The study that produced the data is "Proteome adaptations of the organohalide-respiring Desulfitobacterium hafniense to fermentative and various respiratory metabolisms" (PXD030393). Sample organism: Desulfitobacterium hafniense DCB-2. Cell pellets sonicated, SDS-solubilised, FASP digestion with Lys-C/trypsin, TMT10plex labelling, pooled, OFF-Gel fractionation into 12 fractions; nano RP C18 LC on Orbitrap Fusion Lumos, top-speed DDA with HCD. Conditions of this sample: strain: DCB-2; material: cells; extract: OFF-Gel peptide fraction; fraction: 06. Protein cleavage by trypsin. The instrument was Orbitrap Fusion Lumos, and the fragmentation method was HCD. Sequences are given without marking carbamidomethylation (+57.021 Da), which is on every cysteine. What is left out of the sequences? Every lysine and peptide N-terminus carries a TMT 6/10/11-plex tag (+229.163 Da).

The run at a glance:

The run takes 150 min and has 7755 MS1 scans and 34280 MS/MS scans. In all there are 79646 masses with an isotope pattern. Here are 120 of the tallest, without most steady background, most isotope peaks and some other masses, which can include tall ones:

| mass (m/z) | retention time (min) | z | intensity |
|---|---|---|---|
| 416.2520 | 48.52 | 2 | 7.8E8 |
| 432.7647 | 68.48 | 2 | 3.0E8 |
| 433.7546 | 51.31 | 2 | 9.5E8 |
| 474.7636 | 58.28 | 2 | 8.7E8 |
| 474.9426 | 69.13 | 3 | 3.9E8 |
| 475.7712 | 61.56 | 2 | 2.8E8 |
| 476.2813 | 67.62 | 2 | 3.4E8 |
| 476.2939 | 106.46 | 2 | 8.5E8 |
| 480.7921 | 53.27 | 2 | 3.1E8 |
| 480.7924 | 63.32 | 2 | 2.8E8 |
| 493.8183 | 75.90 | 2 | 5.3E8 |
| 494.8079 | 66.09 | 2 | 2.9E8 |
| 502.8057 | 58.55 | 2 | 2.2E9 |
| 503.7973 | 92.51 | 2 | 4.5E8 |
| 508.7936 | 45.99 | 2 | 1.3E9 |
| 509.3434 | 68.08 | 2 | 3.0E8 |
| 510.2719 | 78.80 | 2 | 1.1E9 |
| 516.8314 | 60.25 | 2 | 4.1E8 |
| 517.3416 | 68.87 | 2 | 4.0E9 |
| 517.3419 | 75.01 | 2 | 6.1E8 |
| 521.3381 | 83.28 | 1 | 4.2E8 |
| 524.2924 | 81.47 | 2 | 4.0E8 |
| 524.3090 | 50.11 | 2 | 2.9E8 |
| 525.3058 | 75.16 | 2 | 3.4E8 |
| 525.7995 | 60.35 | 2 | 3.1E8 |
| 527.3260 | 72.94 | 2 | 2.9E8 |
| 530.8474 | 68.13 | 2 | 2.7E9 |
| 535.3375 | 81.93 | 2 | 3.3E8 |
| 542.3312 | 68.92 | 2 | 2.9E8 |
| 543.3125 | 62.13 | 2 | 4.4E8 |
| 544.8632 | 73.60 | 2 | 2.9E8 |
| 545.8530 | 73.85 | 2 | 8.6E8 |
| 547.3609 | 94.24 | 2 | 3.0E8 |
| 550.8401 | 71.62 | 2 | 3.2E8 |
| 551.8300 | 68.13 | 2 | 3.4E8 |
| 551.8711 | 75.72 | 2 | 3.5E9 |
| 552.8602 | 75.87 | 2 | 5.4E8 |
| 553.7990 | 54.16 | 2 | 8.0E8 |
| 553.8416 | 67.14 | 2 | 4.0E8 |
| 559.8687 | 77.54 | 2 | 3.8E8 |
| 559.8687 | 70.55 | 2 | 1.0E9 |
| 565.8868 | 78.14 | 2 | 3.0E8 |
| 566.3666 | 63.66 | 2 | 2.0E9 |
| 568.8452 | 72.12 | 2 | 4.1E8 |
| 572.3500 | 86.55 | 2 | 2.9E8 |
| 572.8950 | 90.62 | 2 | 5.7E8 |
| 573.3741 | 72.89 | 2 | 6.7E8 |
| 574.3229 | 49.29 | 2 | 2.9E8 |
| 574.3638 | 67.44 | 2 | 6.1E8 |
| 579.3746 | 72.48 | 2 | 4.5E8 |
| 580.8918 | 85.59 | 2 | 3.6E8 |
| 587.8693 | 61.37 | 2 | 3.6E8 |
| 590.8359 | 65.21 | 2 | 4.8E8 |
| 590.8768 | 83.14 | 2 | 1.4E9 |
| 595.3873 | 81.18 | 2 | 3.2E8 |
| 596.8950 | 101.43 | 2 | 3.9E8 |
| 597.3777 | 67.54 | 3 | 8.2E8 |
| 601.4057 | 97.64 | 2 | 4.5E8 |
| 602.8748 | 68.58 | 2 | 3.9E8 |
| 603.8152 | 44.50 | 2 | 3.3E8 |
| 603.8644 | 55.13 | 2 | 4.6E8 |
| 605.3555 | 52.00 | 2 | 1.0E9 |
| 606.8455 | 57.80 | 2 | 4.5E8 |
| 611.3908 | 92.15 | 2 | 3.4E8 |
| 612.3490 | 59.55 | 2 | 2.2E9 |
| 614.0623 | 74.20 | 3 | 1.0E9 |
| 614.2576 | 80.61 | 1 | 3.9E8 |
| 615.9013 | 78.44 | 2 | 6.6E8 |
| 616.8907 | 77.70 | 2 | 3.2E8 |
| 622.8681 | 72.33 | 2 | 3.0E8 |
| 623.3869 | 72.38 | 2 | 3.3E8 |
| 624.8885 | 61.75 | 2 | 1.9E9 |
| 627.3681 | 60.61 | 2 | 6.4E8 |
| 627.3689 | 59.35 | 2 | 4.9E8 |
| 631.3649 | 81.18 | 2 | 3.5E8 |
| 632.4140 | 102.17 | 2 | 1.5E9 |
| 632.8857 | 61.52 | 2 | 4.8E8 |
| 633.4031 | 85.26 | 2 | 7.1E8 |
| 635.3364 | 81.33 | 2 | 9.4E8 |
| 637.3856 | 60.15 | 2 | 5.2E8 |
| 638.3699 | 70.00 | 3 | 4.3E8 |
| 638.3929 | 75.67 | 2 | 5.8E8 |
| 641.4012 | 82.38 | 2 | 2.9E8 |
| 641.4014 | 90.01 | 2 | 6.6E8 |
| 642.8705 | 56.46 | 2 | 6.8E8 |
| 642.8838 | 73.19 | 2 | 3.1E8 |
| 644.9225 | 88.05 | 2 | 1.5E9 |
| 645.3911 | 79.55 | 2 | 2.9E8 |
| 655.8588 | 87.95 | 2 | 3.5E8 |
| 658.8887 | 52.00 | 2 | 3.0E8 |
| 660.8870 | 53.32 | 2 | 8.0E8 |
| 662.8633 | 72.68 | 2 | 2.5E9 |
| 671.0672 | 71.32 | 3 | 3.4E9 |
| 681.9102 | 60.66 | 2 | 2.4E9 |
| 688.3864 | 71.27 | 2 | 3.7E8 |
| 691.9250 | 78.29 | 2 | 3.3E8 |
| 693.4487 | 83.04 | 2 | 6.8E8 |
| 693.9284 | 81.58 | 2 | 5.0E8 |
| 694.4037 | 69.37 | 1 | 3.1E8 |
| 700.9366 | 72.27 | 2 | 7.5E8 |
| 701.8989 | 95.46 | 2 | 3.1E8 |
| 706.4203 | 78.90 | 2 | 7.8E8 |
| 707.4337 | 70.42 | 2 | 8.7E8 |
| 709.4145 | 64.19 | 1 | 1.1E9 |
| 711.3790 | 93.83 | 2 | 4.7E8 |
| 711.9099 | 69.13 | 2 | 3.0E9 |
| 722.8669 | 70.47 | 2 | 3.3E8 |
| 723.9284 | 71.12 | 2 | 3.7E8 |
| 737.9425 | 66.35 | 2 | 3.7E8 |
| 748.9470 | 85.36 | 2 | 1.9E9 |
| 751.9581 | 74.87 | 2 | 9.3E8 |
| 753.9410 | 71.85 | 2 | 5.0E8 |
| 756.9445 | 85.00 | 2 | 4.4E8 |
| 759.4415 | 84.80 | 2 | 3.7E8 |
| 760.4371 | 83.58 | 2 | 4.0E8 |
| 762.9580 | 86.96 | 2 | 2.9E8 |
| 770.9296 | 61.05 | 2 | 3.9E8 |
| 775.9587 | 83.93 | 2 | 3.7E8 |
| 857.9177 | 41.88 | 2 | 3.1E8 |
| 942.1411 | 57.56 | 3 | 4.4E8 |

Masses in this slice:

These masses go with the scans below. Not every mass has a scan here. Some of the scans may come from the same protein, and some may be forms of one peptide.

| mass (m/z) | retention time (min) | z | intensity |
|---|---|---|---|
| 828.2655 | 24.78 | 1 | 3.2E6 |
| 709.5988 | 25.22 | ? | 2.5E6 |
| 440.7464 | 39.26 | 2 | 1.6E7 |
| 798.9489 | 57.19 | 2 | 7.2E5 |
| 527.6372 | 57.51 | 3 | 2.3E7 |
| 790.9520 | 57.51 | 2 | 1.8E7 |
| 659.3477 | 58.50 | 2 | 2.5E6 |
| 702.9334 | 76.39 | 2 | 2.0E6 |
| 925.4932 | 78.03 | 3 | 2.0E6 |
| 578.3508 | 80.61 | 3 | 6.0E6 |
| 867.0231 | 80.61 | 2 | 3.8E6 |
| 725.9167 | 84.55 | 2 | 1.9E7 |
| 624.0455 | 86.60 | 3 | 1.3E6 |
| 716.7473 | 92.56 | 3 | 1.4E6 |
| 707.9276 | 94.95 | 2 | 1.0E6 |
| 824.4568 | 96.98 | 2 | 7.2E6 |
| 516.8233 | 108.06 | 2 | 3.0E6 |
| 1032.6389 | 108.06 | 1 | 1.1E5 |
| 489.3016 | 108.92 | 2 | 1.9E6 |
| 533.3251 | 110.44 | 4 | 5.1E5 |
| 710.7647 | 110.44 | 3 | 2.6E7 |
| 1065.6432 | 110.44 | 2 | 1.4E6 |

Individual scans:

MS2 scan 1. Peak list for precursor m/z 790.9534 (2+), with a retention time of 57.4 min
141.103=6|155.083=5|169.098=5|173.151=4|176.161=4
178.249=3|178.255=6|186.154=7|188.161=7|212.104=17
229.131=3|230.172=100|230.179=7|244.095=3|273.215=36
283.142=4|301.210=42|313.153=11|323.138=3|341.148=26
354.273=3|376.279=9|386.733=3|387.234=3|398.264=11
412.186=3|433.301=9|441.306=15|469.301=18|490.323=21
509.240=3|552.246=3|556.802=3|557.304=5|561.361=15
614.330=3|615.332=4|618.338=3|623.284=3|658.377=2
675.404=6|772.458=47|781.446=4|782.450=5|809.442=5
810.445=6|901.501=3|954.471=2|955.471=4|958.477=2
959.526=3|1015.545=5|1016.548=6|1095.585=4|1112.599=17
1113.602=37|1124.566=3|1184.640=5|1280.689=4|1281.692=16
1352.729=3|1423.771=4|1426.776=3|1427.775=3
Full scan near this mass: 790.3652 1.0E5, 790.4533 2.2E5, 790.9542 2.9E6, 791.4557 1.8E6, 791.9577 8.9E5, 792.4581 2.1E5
Assignment: APAPGGEPNAGGK
Chance of being right: 0.99
Next best: none found
From: Extracellular ligand-binding receptor (Dhaf_4926, B8G0I4)
Fragment assignments: 141.103 (internal-PA-CO), 155.083 (internal-PG), 169.098 (internal-PA), 212.104 (internal-PN), 230.172 (cleaved tag), 244.095 (internal-GGE), 273.215 (a1), 283.142 (internal-PNA), 301.210 (b1), 323.138 (internal-EPN-H2O), 341.148 (internal-EPN), 376.279 (y1), 386.733 (y6++), 398.264 (b2), 412.186 (internal-EPNA), 433.301 (y2), 441.306 (a3), 469.301 (b3), 490.323 (y3), 509.240 (internal-PAPGGE), 552.246 (internal-PGGEPN), 556.802 (y10++), 561.361 (y4), 658.377 (y5-NH3), 675.404 (y5), 772.458 (y6), 781.446 (a7), 809.442 (b7), 810.445 (b7 M+1), 901.501 (y7), 1015.545 (y9), 1016.548 (y9 M+1), 1112.599 (y10), 1280.689 (y12)

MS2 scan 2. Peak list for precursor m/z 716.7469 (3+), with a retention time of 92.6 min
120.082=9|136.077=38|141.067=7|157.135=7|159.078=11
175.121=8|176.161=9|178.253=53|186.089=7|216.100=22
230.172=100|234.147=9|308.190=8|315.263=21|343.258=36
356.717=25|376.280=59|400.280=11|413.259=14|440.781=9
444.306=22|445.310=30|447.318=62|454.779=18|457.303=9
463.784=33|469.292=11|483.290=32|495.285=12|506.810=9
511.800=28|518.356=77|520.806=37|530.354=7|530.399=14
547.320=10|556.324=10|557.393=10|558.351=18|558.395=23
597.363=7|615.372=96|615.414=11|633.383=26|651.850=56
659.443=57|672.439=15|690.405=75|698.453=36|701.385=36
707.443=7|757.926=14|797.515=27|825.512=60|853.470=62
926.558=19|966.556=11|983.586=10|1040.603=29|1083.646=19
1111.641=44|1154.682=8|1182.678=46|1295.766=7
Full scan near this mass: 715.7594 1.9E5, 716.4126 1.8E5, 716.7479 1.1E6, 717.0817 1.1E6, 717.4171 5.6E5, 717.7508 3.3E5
Assignment: IGGTGPLTGGAAIYGN[Deamidated]AAK
Chance of being right: 0.99
Next best: none found
From: Extracellular ligand-binding receptor (Dhaf_4926, B8G0I4)
Fragment assignments: 136.077 (immonium Y), 141.067 (internal-GT-H2O), 159.078 (internal-GT), 186.089 (internal-GGA), 216.100 (internal-GGT), 230.172 (cleaved tag), 315.263 (a1), 343.258 (b1), 376.280 (y1), 400.280 (b2), 447.318 (y2), 457.303 (b3), 518.356 (y3), 530.354 (a4), 558.351 (b4), 597.363 (b5-H2O), 615.372 (b5), 633.383 (y4), 690.405 (y5), 797.515 (a7), 825.512 (b7), 853.470 (y6), 926.558 (b8), 966.556 (y7), 983.586 (b9), 1040.603 (b10), 1083.646 (a11), 1111.641 (b11), 1154.682 (a12), 1182.678 (b12), 1295.766 (b13)

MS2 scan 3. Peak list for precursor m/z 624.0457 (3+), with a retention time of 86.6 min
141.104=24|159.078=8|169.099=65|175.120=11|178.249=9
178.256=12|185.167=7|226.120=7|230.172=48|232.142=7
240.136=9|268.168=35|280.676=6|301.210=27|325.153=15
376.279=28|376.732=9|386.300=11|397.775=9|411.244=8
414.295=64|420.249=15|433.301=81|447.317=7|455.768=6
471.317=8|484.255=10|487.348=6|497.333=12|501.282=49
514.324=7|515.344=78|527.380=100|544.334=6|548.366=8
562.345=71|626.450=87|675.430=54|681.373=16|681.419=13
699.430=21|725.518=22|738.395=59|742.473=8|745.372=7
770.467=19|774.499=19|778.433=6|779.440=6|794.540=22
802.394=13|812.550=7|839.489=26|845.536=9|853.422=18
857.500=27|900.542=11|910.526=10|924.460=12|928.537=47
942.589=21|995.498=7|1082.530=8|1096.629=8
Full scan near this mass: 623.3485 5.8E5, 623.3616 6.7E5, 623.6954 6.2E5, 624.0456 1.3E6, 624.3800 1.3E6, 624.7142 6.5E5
Assignment: ALTPSASAPAVIEGK
Chance of being right: 0.99
Next best: none found
From: Extracellular ligand-binding receptor (Dhaf_4926, B8G0I4)
Fragment assignments: 141.104 (internal-AP-CO), 159.078 (internal-SA), 169.099 (internal-AP), 230.172 (cleaved tag), 240.136 (internal-APA), 268.168 (internal-PAV), 301.210 (b1), 376.279 (y1), 386.300 (a2), 414.295 (b2), 433.301 (y2), 487.348 (a3), 497.333 (b3-H2O), 515.344 (b3), 544.334 (y3-H2O), 562.345 (y3), 675.430 (y4), 681.419 (b5-H2O), 699.430 (b5), 742.473 (a6), 770.467 (b6), 774.499 (y5), 839.489 (b7-H2O), 845.536 (y6), 857.500 (b7), 900.542 (a8), 910.526 (b8-H2O), 928.537 (b8), 942.589 (y7), 1096.629 (b10)

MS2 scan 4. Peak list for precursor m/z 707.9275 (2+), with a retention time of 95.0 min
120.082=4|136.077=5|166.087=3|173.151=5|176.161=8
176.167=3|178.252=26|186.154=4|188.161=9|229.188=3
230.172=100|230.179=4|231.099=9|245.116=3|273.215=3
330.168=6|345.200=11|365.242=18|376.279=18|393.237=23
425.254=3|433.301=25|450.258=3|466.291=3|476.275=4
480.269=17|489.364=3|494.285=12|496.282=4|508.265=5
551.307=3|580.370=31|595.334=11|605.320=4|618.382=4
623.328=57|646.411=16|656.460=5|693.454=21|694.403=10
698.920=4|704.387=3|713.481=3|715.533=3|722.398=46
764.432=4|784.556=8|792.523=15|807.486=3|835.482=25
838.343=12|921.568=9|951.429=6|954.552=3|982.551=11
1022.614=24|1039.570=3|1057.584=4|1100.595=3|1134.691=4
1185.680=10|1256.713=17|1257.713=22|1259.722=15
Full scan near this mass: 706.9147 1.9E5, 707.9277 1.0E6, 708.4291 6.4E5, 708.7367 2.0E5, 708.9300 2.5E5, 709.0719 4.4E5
Assignment: YTEVIFGK
Chance of being right: 0.99
Next best: none found
From: DNA polymerase III PolC-type (polC, B8FYI4)
Fragment assignments: 120.082 (immonium F), 136.077 (immonium Y), 230.172 (cleaved tag), 231.099 (internal-TE), 330.168 (internal-TEV), 365.242 (a1), 376.279 (y1), 393.237 (b1), 433.301 (y2), 466.291 (a2), 476.275 (b2-H2O), 494.285 (b2), 580.370 (y3), 595.334 (a3), 605.320 (b3-H2O), 623.328 (b3), 693.454 (y4), 694.403 (a4), 698.920 (prec-H2O++), 704.387 (b4-H2O), 722.398 (b4), 792.523 (y5), 807.486 (a5), 835.482 (b5), 921.568 (y6), 954.552 (a6), 982.551 (b6), 1022.614 (y7), 1039.570 (b7)

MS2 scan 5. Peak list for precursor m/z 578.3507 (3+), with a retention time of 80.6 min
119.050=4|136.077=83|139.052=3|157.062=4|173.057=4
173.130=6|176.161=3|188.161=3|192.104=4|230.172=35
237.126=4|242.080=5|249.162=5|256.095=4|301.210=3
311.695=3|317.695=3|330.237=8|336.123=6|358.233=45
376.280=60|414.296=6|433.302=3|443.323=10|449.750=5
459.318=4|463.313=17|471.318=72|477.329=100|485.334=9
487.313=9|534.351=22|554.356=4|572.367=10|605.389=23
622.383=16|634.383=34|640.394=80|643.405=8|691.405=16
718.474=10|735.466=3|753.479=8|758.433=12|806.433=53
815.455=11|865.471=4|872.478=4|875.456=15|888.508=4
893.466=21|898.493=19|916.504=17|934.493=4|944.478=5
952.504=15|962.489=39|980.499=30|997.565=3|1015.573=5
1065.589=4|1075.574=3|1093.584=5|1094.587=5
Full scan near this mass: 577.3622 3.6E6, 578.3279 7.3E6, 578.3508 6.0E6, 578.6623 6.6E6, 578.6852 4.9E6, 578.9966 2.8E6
Assignment: AIASADGTVIAASK
Chance of being right: 0.99
Next best: none found
From: CDP-diacylglycerol--glycerol-3-phosphate 3-phosphatidyltransferase (Dhaf_3123, B8G085)
Fragment assignments: 230.172 (cleaved tag), 301.210 (b1), 376.280 (y1), 414.296 (b2), 463.313 (y2), 485.334 (b3), 534.351 (y3), 554.356 (b4-H2O), 572.367 (b4), 605.389 (y4), 643.405 (b5), 718.474 (y5), 758.433 (b6), 815.455 (b7), 888.508 (a8), 898.493 (b8-H2O), 916.504 (b8), 997.565 (b9-H2O), 1015.573 (b9)
Probable co-eluting peptide: QIYGDSSLYTK (3+), giving 471.318 (b2), 477.329 (y2), 634.383 (b3), 640.394 (y3), 691.405 (b4), 753.479 (y4), 806.433 (b5), 893.466 (b6), 980.499 (b7), 1093.584 (b8)

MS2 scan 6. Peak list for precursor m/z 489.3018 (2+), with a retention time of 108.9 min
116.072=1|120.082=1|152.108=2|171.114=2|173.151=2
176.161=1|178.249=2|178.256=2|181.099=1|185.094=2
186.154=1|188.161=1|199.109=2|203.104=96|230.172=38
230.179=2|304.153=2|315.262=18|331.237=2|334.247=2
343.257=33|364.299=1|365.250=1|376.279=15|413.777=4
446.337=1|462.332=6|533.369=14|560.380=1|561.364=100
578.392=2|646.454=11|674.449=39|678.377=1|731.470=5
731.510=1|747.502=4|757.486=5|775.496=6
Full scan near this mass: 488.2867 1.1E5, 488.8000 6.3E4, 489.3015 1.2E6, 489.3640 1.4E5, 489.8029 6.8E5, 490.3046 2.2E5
Assignment: IFALTPS
Chance of being right: 0.80
Next best: none found
From: Extracellular ligand-binding receptor (Dhaf_4926, B8G0I4), if the peptide is right
Fragment assignments: 120.082 (immonium F), 171.114 (internal-TP-CO), 181.099 (internal-TP-H2O), 185.094 (y2-H2O), 199.109 (internal-TP), 203.104 (y2), 230.172 (cleaved tag), 304.153 (y3), 315.262 (a1), 343.257 (b1), 462.332 (a2), 533.369 (a3), 561.364 (b3), 646.454 (a4), 674.449 (b4), 747.502 (a5), 757.486 (b5-H2O), 775.496 (b5)

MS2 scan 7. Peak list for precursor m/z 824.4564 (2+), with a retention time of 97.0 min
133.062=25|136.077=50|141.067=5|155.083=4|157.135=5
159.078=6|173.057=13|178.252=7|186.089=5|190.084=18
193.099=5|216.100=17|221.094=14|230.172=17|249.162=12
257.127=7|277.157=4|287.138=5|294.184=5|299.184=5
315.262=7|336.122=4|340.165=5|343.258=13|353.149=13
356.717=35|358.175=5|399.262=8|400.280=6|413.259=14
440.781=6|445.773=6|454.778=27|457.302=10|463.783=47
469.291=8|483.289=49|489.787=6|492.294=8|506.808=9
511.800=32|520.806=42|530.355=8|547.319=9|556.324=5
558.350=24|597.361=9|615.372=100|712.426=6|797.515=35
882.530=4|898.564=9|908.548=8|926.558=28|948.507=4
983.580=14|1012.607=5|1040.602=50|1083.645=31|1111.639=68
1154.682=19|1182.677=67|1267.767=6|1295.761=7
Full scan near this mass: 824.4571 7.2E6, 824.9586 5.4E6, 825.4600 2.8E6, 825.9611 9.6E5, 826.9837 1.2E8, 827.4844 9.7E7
Compared with scan 2, this peptide measures about 500.32 Da lighter. The peaks in common include scan 2's b4, b5, b8, b9, b10, b11, b12 and b13. Moved by the same mass: scan 2's y4 to 133.062 (y1 here), y5 to 190.084 (y2 here), y6 to 353.149 (y3 here).
Assignment: IGGTGPLTGGAAIYGN
Chance of being right: 0.99
Next best: none found
From: Extracellular ligand-binding receptor (Dhaf_4926, B8G0I4)
Fragment assignments: 133.062 (y1), 136.077 (immonium Y), 141.067 (internal-GT-H2O), 155.083 (internal-GP), 159.078 (internal-GT), 173.057 (y2-NH3), 186.089 (internal-GGA), 190.084 (y2), 193.099 (internal-YG-CO), 216.100 (internal-GGT), 221.094 (internal-YG), 230.172 (cleaved tag), 249.162 (internal-IY-CO), 257.127 (internal-GGAA), 277.157 (internal-IY), 287.138 (internal-TGGA), 315.262 (a1), 336.122 (y3-NH3), 343.258 (b1), 353.149 (y3), 400.280 (b2), 457.302 (b3), 530.355 (a4), 558.350 (b4), 597.361 (b5-H2O), 615.372 (b5), 712.426 (b6), 898.564 (a8), 908.548 (b8-H2O), 926.558 (b8), 983.580 (b9), 1012.607 (a10), 1040.602 (b10), 1083.645 (a11), 1111.639 (b11), 1154.682 (a12), 1182.677 (b12), 1267.767 (a13), 1295.761 (b13)

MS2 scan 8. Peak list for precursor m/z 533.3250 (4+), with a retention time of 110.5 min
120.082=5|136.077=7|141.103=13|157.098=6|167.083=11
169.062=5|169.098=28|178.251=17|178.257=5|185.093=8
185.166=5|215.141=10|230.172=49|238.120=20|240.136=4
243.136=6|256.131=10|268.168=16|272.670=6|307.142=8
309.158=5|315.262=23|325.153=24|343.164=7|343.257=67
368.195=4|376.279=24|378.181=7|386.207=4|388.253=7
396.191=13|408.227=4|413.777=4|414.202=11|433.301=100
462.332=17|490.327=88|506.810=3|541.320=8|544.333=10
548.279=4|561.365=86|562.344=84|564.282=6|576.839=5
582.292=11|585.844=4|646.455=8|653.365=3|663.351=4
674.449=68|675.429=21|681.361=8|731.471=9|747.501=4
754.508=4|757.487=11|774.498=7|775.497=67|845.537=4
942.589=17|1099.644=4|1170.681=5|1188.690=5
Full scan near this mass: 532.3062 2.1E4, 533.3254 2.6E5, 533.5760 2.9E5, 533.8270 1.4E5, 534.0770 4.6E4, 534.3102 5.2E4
Relative to scan 3, this peptide measures about 260.16 Da heavier. Shared peaks include scan 3's y1, y2, y3, y4, y5, y6 and y7. Moved by the same mass: that scan's b1 to 561.365 (b3 here), b2 to 674.449 (b4 here), b3 to 775.497 (b5 here), b8 to 1188.690 (b10 here).
Assignment: IFALTPSASAPAVIEGK
Chance of being right: 0.99
Next best: none found
From: Extracellular ligand-binding receptor (Dhaf_4926, B8G0I4)
Fragment assignments: 120.082 (immonium F), 141.103 (internal-AP-CO), 157.098 (internal-PS-CO), 167.083 (internal-PS-H2O), 169.098 (internal-AP), 185.093 (internal-PS), 215.141 (internal-LT), 230.172 (cleaved tag), 238.120 (internal-PSA-H2O), 240.136 (internal-APA), 243.136 (internal-IE), 256.131 (internal-PSA), 268.168 (internal-PAV), 272.670 (y3-H2O++), 315.262 (a1), 343.164 (internal-PSAS), 343.257 (b1), 376.279 (y1), 414.202 (internal-PSASA), 433.301 (y2), 462.332 (a2), 490.327 (b2), 544.333 (y3-H2O), 561.365 (b3), 562.344 (y3), 646.455 (a4), 674.449 (b4), 675.429 (y4), 747.501 (a5), 757.487 (b5-H2O), 774.498 (y5), 775.497 (b5), 845.537 (y6), 942.589 (y7), 1099.644 (b9-H2O), 1170.681 (b10-H2O), 1188.690 (b10)

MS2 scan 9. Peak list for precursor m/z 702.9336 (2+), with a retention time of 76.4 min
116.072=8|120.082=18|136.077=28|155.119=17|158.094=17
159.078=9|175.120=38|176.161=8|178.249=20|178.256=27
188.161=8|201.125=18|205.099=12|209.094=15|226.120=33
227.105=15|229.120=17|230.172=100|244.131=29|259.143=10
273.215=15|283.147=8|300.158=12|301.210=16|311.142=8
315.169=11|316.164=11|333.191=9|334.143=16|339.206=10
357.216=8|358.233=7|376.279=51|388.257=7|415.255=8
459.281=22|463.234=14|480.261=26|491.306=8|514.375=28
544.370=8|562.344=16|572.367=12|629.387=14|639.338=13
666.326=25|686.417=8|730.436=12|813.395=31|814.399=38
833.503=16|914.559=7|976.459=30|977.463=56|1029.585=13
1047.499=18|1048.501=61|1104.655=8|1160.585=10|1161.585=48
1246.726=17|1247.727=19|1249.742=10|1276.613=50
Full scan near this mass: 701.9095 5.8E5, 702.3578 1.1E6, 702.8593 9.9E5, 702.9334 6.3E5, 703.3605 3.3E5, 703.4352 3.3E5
Assignment: AGTIGTIADK
Chance of being right: 0.99
Next best: none found
From: DNA polymerase III PolC-type (polC, B8FYI4)
Fragment assignments: 230.172 (cleaved tag), 273.215 (a1), 301.210 (b1), 358.233 (b2), 376.279 (y1), 459.281 (b3), 491.306 (y2), 544.370 (a4), 562.344 (y3), 572.367 (b4), 629.387 (b5), 730.436 (b6), 833.503 (y6), 914.559 (b8), 1029.585 (b9), 1104.655 (y9)

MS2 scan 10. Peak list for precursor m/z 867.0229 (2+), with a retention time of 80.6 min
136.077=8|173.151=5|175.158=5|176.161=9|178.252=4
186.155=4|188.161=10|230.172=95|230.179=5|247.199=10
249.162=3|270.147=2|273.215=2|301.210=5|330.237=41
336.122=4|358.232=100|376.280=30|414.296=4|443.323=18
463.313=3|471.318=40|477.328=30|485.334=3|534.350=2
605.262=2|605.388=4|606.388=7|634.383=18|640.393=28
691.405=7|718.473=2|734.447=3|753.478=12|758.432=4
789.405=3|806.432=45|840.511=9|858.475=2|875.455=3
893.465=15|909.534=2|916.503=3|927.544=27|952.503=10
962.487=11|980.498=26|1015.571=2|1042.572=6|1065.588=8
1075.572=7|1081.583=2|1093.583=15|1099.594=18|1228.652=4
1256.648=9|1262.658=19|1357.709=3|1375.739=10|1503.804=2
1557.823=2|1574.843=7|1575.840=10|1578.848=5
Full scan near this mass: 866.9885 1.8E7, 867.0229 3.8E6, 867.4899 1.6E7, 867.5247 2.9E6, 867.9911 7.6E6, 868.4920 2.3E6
Same neutral mass as scan 5, at another charge and at about the same time. The peaks in common include that scan's b6, b8, b9, y1, y2, y3, y4 and y5.
Assignment: AIASADGTVIAASK
Chance of being right: 0.90
Next best: none found
From: CDP-diacylglycerol--glycerol-3-phosphate 3-phosphatidyltransferase (Dhaf_3123, B8G085)
Fragment assignments: 230.172 (cleaved tag), 273.215 (a1), 301.210 (b1), 376.280 (y1), 414.296 (b2), 463.313 (y2), 485.334 (b3), 534.350 (y3), 605.388 (y4), 718.473 (y5), 758.432 (b6), 916.503 (b8), 1015.571 (b9)
Probable co-eluting peptide: QIYGDSSLYTK (2+), giving 471.318 (b2), 477.328 (y2), 634.383 (b3), 640.393 (y3), 691.405 (b4), 753.478 (y4), 806.432 (b5), 840.511 (y5), 893.465 (b6), 927.544 (y6), 980.498 (b7), 1042.572 (y7), 1093.583 (b8), 1099.594 (y8), 1256.648 (b9), 1262.658 (y9), 1375.739 (y10)

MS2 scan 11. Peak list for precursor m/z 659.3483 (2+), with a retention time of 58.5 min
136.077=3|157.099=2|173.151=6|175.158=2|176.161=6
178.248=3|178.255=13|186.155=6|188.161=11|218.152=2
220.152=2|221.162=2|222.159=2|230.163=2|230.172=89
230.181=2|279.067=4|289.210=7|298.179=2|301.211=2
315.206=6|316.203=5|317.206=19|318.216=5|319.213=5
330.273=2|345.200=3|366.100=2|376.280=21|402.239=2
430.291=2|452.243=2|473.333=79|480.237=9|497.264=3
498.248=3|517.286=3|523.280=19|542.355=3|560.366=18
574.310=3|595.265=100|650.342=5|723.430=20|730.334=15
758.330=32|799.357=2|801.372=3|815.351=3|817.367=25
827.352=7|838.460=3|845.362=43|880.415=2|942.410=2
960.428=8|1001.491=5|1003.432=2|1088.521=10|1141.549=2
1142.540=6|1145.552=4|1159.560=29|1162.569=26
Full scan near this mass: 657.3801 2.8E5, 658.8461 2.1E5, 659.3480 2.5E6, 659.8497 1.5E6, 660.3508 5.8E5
Assignment: SM[Dioxidation]DYSPK
Chance of being right: 0.90
Next best: none found
From: Extracellular ligand-binding receptor (Dhaf_4926, B8G0I4)
Fragment assignments: 136.077 (immonium Y), 230.172 (cleaved tag), 279.067 (internal-M[Dioxidation]D), 289.210 (a1), 317.206 (b1), 376.280 (y1), 452.243 (a2), 473.333 (y2), 480.237 (b2), 542.355 (y3-H2O), 560.366 (y3), 595.265 (b3), 650.342 (prec-H2O++), 723.430 (y4), 730.334 (a4), 758.330 (b4), 817.367 (a5), 827.352 (b5-H2O), 838.460 (y5), 845.362 (b5), 942.410 (b6), 1001.491 (y6)

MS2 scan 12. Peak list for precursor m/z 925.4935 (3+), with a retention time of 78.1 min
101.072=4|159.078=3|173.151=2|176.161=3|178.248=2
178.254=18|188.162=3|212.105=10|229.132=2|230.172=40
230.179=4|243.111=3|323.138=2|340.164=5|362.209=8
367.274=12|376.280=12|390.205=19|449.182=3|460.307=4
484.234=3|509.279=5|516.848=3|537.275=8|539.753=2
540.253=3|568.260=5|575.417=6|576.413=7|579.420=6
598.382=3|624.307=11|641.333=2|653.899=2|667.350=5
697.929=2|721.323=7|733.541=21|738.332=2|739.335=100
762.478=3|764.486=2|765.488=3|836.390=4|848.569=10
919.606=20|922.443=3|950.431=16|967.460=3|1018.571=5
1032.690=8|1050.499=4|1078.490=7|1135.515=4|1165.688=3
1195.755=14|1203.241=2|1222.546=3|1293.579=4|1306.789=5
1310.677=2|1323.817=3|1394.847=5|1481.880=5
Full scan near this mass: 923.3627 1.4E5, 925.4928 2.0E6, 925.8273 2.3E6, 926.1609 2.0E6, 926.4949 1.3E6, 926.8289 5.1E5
Assignment: CFSDPNQGSASAQYIADKK
Chance of being right: 0.99
Next best: none found
From: Extracellular ligand-binding receptor (Dhaf_4926, B8G0I4)
Fragment assignments: 101.072 (immonium Q), 159.078 (internal-SA), 212.105 (internal-PN), 230.172 (cleaved tag), 243.111 (internal-NQ), 340.164 (internal-PNQ), 362.209 (a1), 367.274 (y2++), 376.280 (y1), 390.205 (b1), 460.307 (y4++), 509.279 (a2), 516.848 (y5++), 537.275 (b2), 598.382 (y6++), 624.307 (b3), 653.899 (y7-NH3++), 697.929 (y8++), 721.323 (b4-H2O), 733.541 (y2), 739.335 (b4), 836.390 (b5), 848.569 (y3), 919.606 (y4), 922.443 (a6), 950.431 (b6), 1018.571 (y15++), 1032.690 (y5), 1050.499 (a7), 1078.490 (b7), 1135.515 (b8), 1195.755 (y6), 1222.546 (b9), 1293.579 (b10), 1306.789 (y7-NH3), 1323.817 (y7), 1394.847 (y8), 1481.880 (y9)

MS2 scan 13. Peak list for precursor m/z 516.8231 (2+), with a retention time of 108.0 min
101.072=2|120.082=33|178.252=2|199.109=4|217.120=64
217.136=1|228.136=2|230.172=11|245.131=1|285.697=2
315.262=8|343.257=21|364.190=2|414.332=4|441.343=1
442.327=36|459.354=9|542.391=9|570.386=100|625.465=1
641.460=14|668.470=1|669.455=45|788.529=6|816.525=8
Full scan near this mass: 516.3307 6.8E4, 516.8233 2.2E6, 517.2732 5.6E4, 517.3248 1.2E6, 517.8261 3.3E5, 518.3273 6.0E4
Assignment: LVQVFPT
Chance of being right: 0.95
Next best: none found
From: Extracellular ligand-binding receptor (Dhaf_4926, B8G0I4)
Fragment assignments: 101.072 (immonium Q), 120.082 (immonium F), 199.109 (y2-H2O), 217.120 (y2), 217.136 (internal-FP-CO), 228.136 (internal-VQ), 230.172 (cleaved tag), 245.131 (internal-FP), 315.262 (a1), 343.257 (b1), 364.190 (y3), 414.332 (a2), 442.327 (b2), 542.391 (a3), 570.386 (b3), 641.460 (a4), 669.455 (b4), 788.529 (a5), 816.525 (b5)

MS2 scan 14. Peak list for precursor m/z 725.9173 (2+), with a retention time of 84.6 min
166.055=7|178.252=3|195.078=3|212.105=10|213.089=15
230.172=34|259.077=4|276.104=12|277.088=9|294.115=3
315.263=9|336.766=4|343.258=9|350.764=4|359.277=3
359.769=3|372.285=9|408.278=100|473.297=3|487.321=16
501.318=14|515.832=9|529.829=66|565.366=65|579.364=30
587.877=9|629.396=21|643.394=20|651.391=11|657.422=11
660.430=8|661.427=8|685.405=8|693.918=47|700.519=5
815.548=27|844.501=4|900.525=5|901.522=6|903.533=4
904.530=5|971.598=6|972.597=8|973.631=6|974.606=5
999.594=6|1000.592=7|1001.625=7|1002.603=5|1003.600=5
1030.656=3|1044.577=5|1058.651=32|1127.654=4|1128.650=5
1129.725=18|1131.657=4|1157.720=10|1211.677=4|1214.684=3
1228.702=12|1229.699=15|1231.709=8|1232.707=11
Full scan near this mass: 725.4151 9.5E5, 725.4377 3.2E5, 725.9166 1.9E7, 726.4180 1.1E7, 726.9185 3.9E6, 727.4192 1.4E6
Assignment: LKDWGVQM[Oxidation]
Chance of being right: 0.99
Next best: none found
From: Extracellular ligand-binding receptor (Dhaf_4926, B8G0I4)
Fragment assignments: 166.055 (y1), 230.172 (cleaved tag), 276.104 (y2-H2O), 277.088 (y2-NH3), 294.115 (y2), 315.263 (a1), 343.258 (b1), 501.318 (b4++), 529.829 (b5++), 579.364 (b6++), 643.394 (b7++), 693.918 (prec-CH4SO++), 700.519 (b2), 815.548 (b3), 973.631 (a4), 1001.625 (b4), 1030.656 (a5), 1044.577 (y7-CH4SO), 1058.651 (b5), 1129.725 (a6), 1157.720 (b6)

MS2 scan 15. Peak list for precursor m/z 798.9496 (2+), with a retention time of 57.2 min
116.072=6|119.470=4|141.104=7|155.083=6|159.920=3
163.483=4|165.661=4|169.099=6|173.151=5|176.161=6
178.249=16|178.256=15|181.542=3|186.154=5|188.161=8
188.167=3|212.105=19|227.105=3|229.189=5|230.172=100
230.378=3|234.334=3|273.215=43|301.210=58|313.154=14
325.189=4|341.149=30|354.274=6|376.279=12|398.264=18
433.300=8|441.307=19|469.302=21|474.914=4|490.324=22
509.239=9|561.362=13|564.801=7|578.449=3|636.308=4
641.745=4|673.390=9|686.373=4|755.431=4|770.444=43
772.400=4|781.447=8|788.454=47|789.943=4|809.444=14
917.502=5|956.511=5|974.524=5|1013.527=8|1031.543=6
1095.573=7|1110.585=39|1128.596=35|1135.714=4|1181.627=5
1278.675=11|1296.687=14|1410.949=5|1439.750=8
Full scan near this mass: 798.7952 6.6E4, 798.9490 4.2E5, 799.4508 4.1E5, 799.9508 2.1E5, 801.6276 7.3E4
Against scan 1, the neutral mass is about 15.99 Da heavier. Shared peaks include scan 1's b1, b2, b3, b7, y1, y2, y3 and y4. Moved by the same mass, divided by the ion's charge: that scan's y6 to 788.454, y7 to 917.502, y9 to 1031.543, y10 to 1128.596, y10++ to 564.801.
Assignment: APAPGGEP[Oxidation]NAGGK
Chance of being right: 0.70
Next best: none found
From: Extracellular ligand-binding receptor (Dhaf_4926, B8G0I4), if the peptide is right
Fragment assignments: 141.104 (internal-PA-CO), 155.083 (internal-PG), 169.099 (internal-PA), 212.105 (internal-PGG), 230.172 (cleaved tag), 273.215 (a1), 301.210 (b1), 341.149 (internal-PGGE), 376.279 (y1), 398.264 (b2), 433.300 (y2), 441.307 (a3), 469.302 (b3), 490.324 (y3), 509.239 (internal-PAPGGE), 561.362 (y4), 564.801 (y10++), 781.447 (a7), 788.454 (y6), 789.943 (prec-H2O++), 809.444 (b7), 917.502 (y7), 956.511 (y8-H2O), 974.524 (y8), 1013.527 (y9-H2O), 1031.543 (y9), 1110.585 (y10-H2O), 1128.596 (y10), 1181.627 (y11-H2O), 1278.675 (y12-H2O), 1296.687 (y12)

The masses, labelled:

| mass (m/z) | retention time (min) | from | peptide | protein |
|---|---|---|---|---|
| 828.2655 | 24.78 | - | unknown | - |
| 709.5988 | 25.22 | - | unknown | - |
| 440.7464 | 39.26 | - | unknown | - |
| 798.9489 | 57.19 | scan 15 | APAPGGEP[Oxidation]NAGGK (uncertain) | Extracellular ligand-binding receptor (B8G0I4), if the peptide is right |
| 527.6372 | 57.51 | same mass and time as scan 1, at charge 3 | APAPGGEPNAGGK | Extracellular ligand-binding receptor (B8G0I4) |
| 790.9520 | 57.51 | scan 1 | APAPGGEPNAGGK | Extracellular ligand-binding receptor (B8G0I4) |
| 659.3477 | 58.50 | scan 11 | SM[Dioxidation]DYSPK | Extracellular ligand-binding receptor (B8G0I4) |
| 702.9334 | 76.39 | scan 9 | AGTIGTIADK | polC |
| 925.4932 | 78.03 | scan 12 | CFSDPNQGSASAQYIADKK | Extracellular ligand-binding receptor (B8G0I4) |
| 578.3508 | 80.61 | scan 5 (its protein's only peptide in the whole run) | AIASADGTVIAASK | CDP-diacylglycerol--glycerol-3-phosphate 3-phosphatidyltransferase (B8G085) (rests on one peptide) |
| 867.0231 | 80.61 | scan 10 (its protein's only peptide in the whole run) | AIASADGTVIAASK | CDP-diacylglycerol--glycerol-3-phosphate 3-phosphatidyltransferase (B8G085) (rests on one peptide) |
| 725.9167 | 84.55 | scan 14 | LKDWGVQM[Oxidation] | Extracellular ligand-binding receptor (B8G0I4) |
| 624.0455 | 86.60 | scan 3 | ALTPSASAPAVIEGK | Extracellular ligand-binding receptor (B8G0I4) |
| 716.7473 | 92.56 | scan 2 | IGGTGPLTGGAAIYGN[Deamidated]AAK | Extracellular ligand-binding receptor (B8G0I4) |
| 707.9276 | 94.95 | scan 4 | YTEVIFGK | polC |
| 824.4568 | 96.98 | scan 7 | IGGTGPLTGGAAIYGN | Extracellular ligand-binding receptor (B8G0I4) |
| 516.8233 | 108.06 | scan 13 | LVQVFPT | Extracellular ligand-binding receptor (B8G0I4) |
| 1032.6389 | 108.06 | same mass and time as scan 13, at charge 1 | LVQVFPT | Extracellular ligand-binding receptor (B8G0I4) |
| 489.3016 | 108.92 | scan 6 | IFALTPS (uncertain) | Extracellular ligand-binding receptor (B8G0I4), if the peptide is right |
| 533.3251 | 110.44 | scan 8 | IFALTPSASAPAVIEGK | Extracellular ligand-binding receptor (B8G0I4) |
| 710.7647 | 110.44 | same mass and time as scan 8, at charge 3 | IFALTPSASAPAVIEGK | Extracellular ligand-binding receptor (B8G0I4) |
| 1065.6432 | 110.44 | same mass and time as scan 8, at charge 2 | IFALTPSASAPAVIEGK | Extracellular ligand-binding receptor (B8G0I4) |

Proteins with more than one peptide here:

- Scans 1, 2, 3, 7, 8, 11, 12, 13 and 14: 9 peptides of Extracellular ligand-binding receptor (Dhaf_4926, B8G0I4). These scans cover residues 27-39, 49-67, 106-113, 135-151, 158-176, 257-263 and 353-359 of its 396 residues. Scans 6 and 15 may belong here too.
- Scans 4 and 9: 2 peptides of DNA polymerase III PolC-type (polC, B8FYI4). These scans cover residues 984-991 and 997-1006 of its 1447 residues.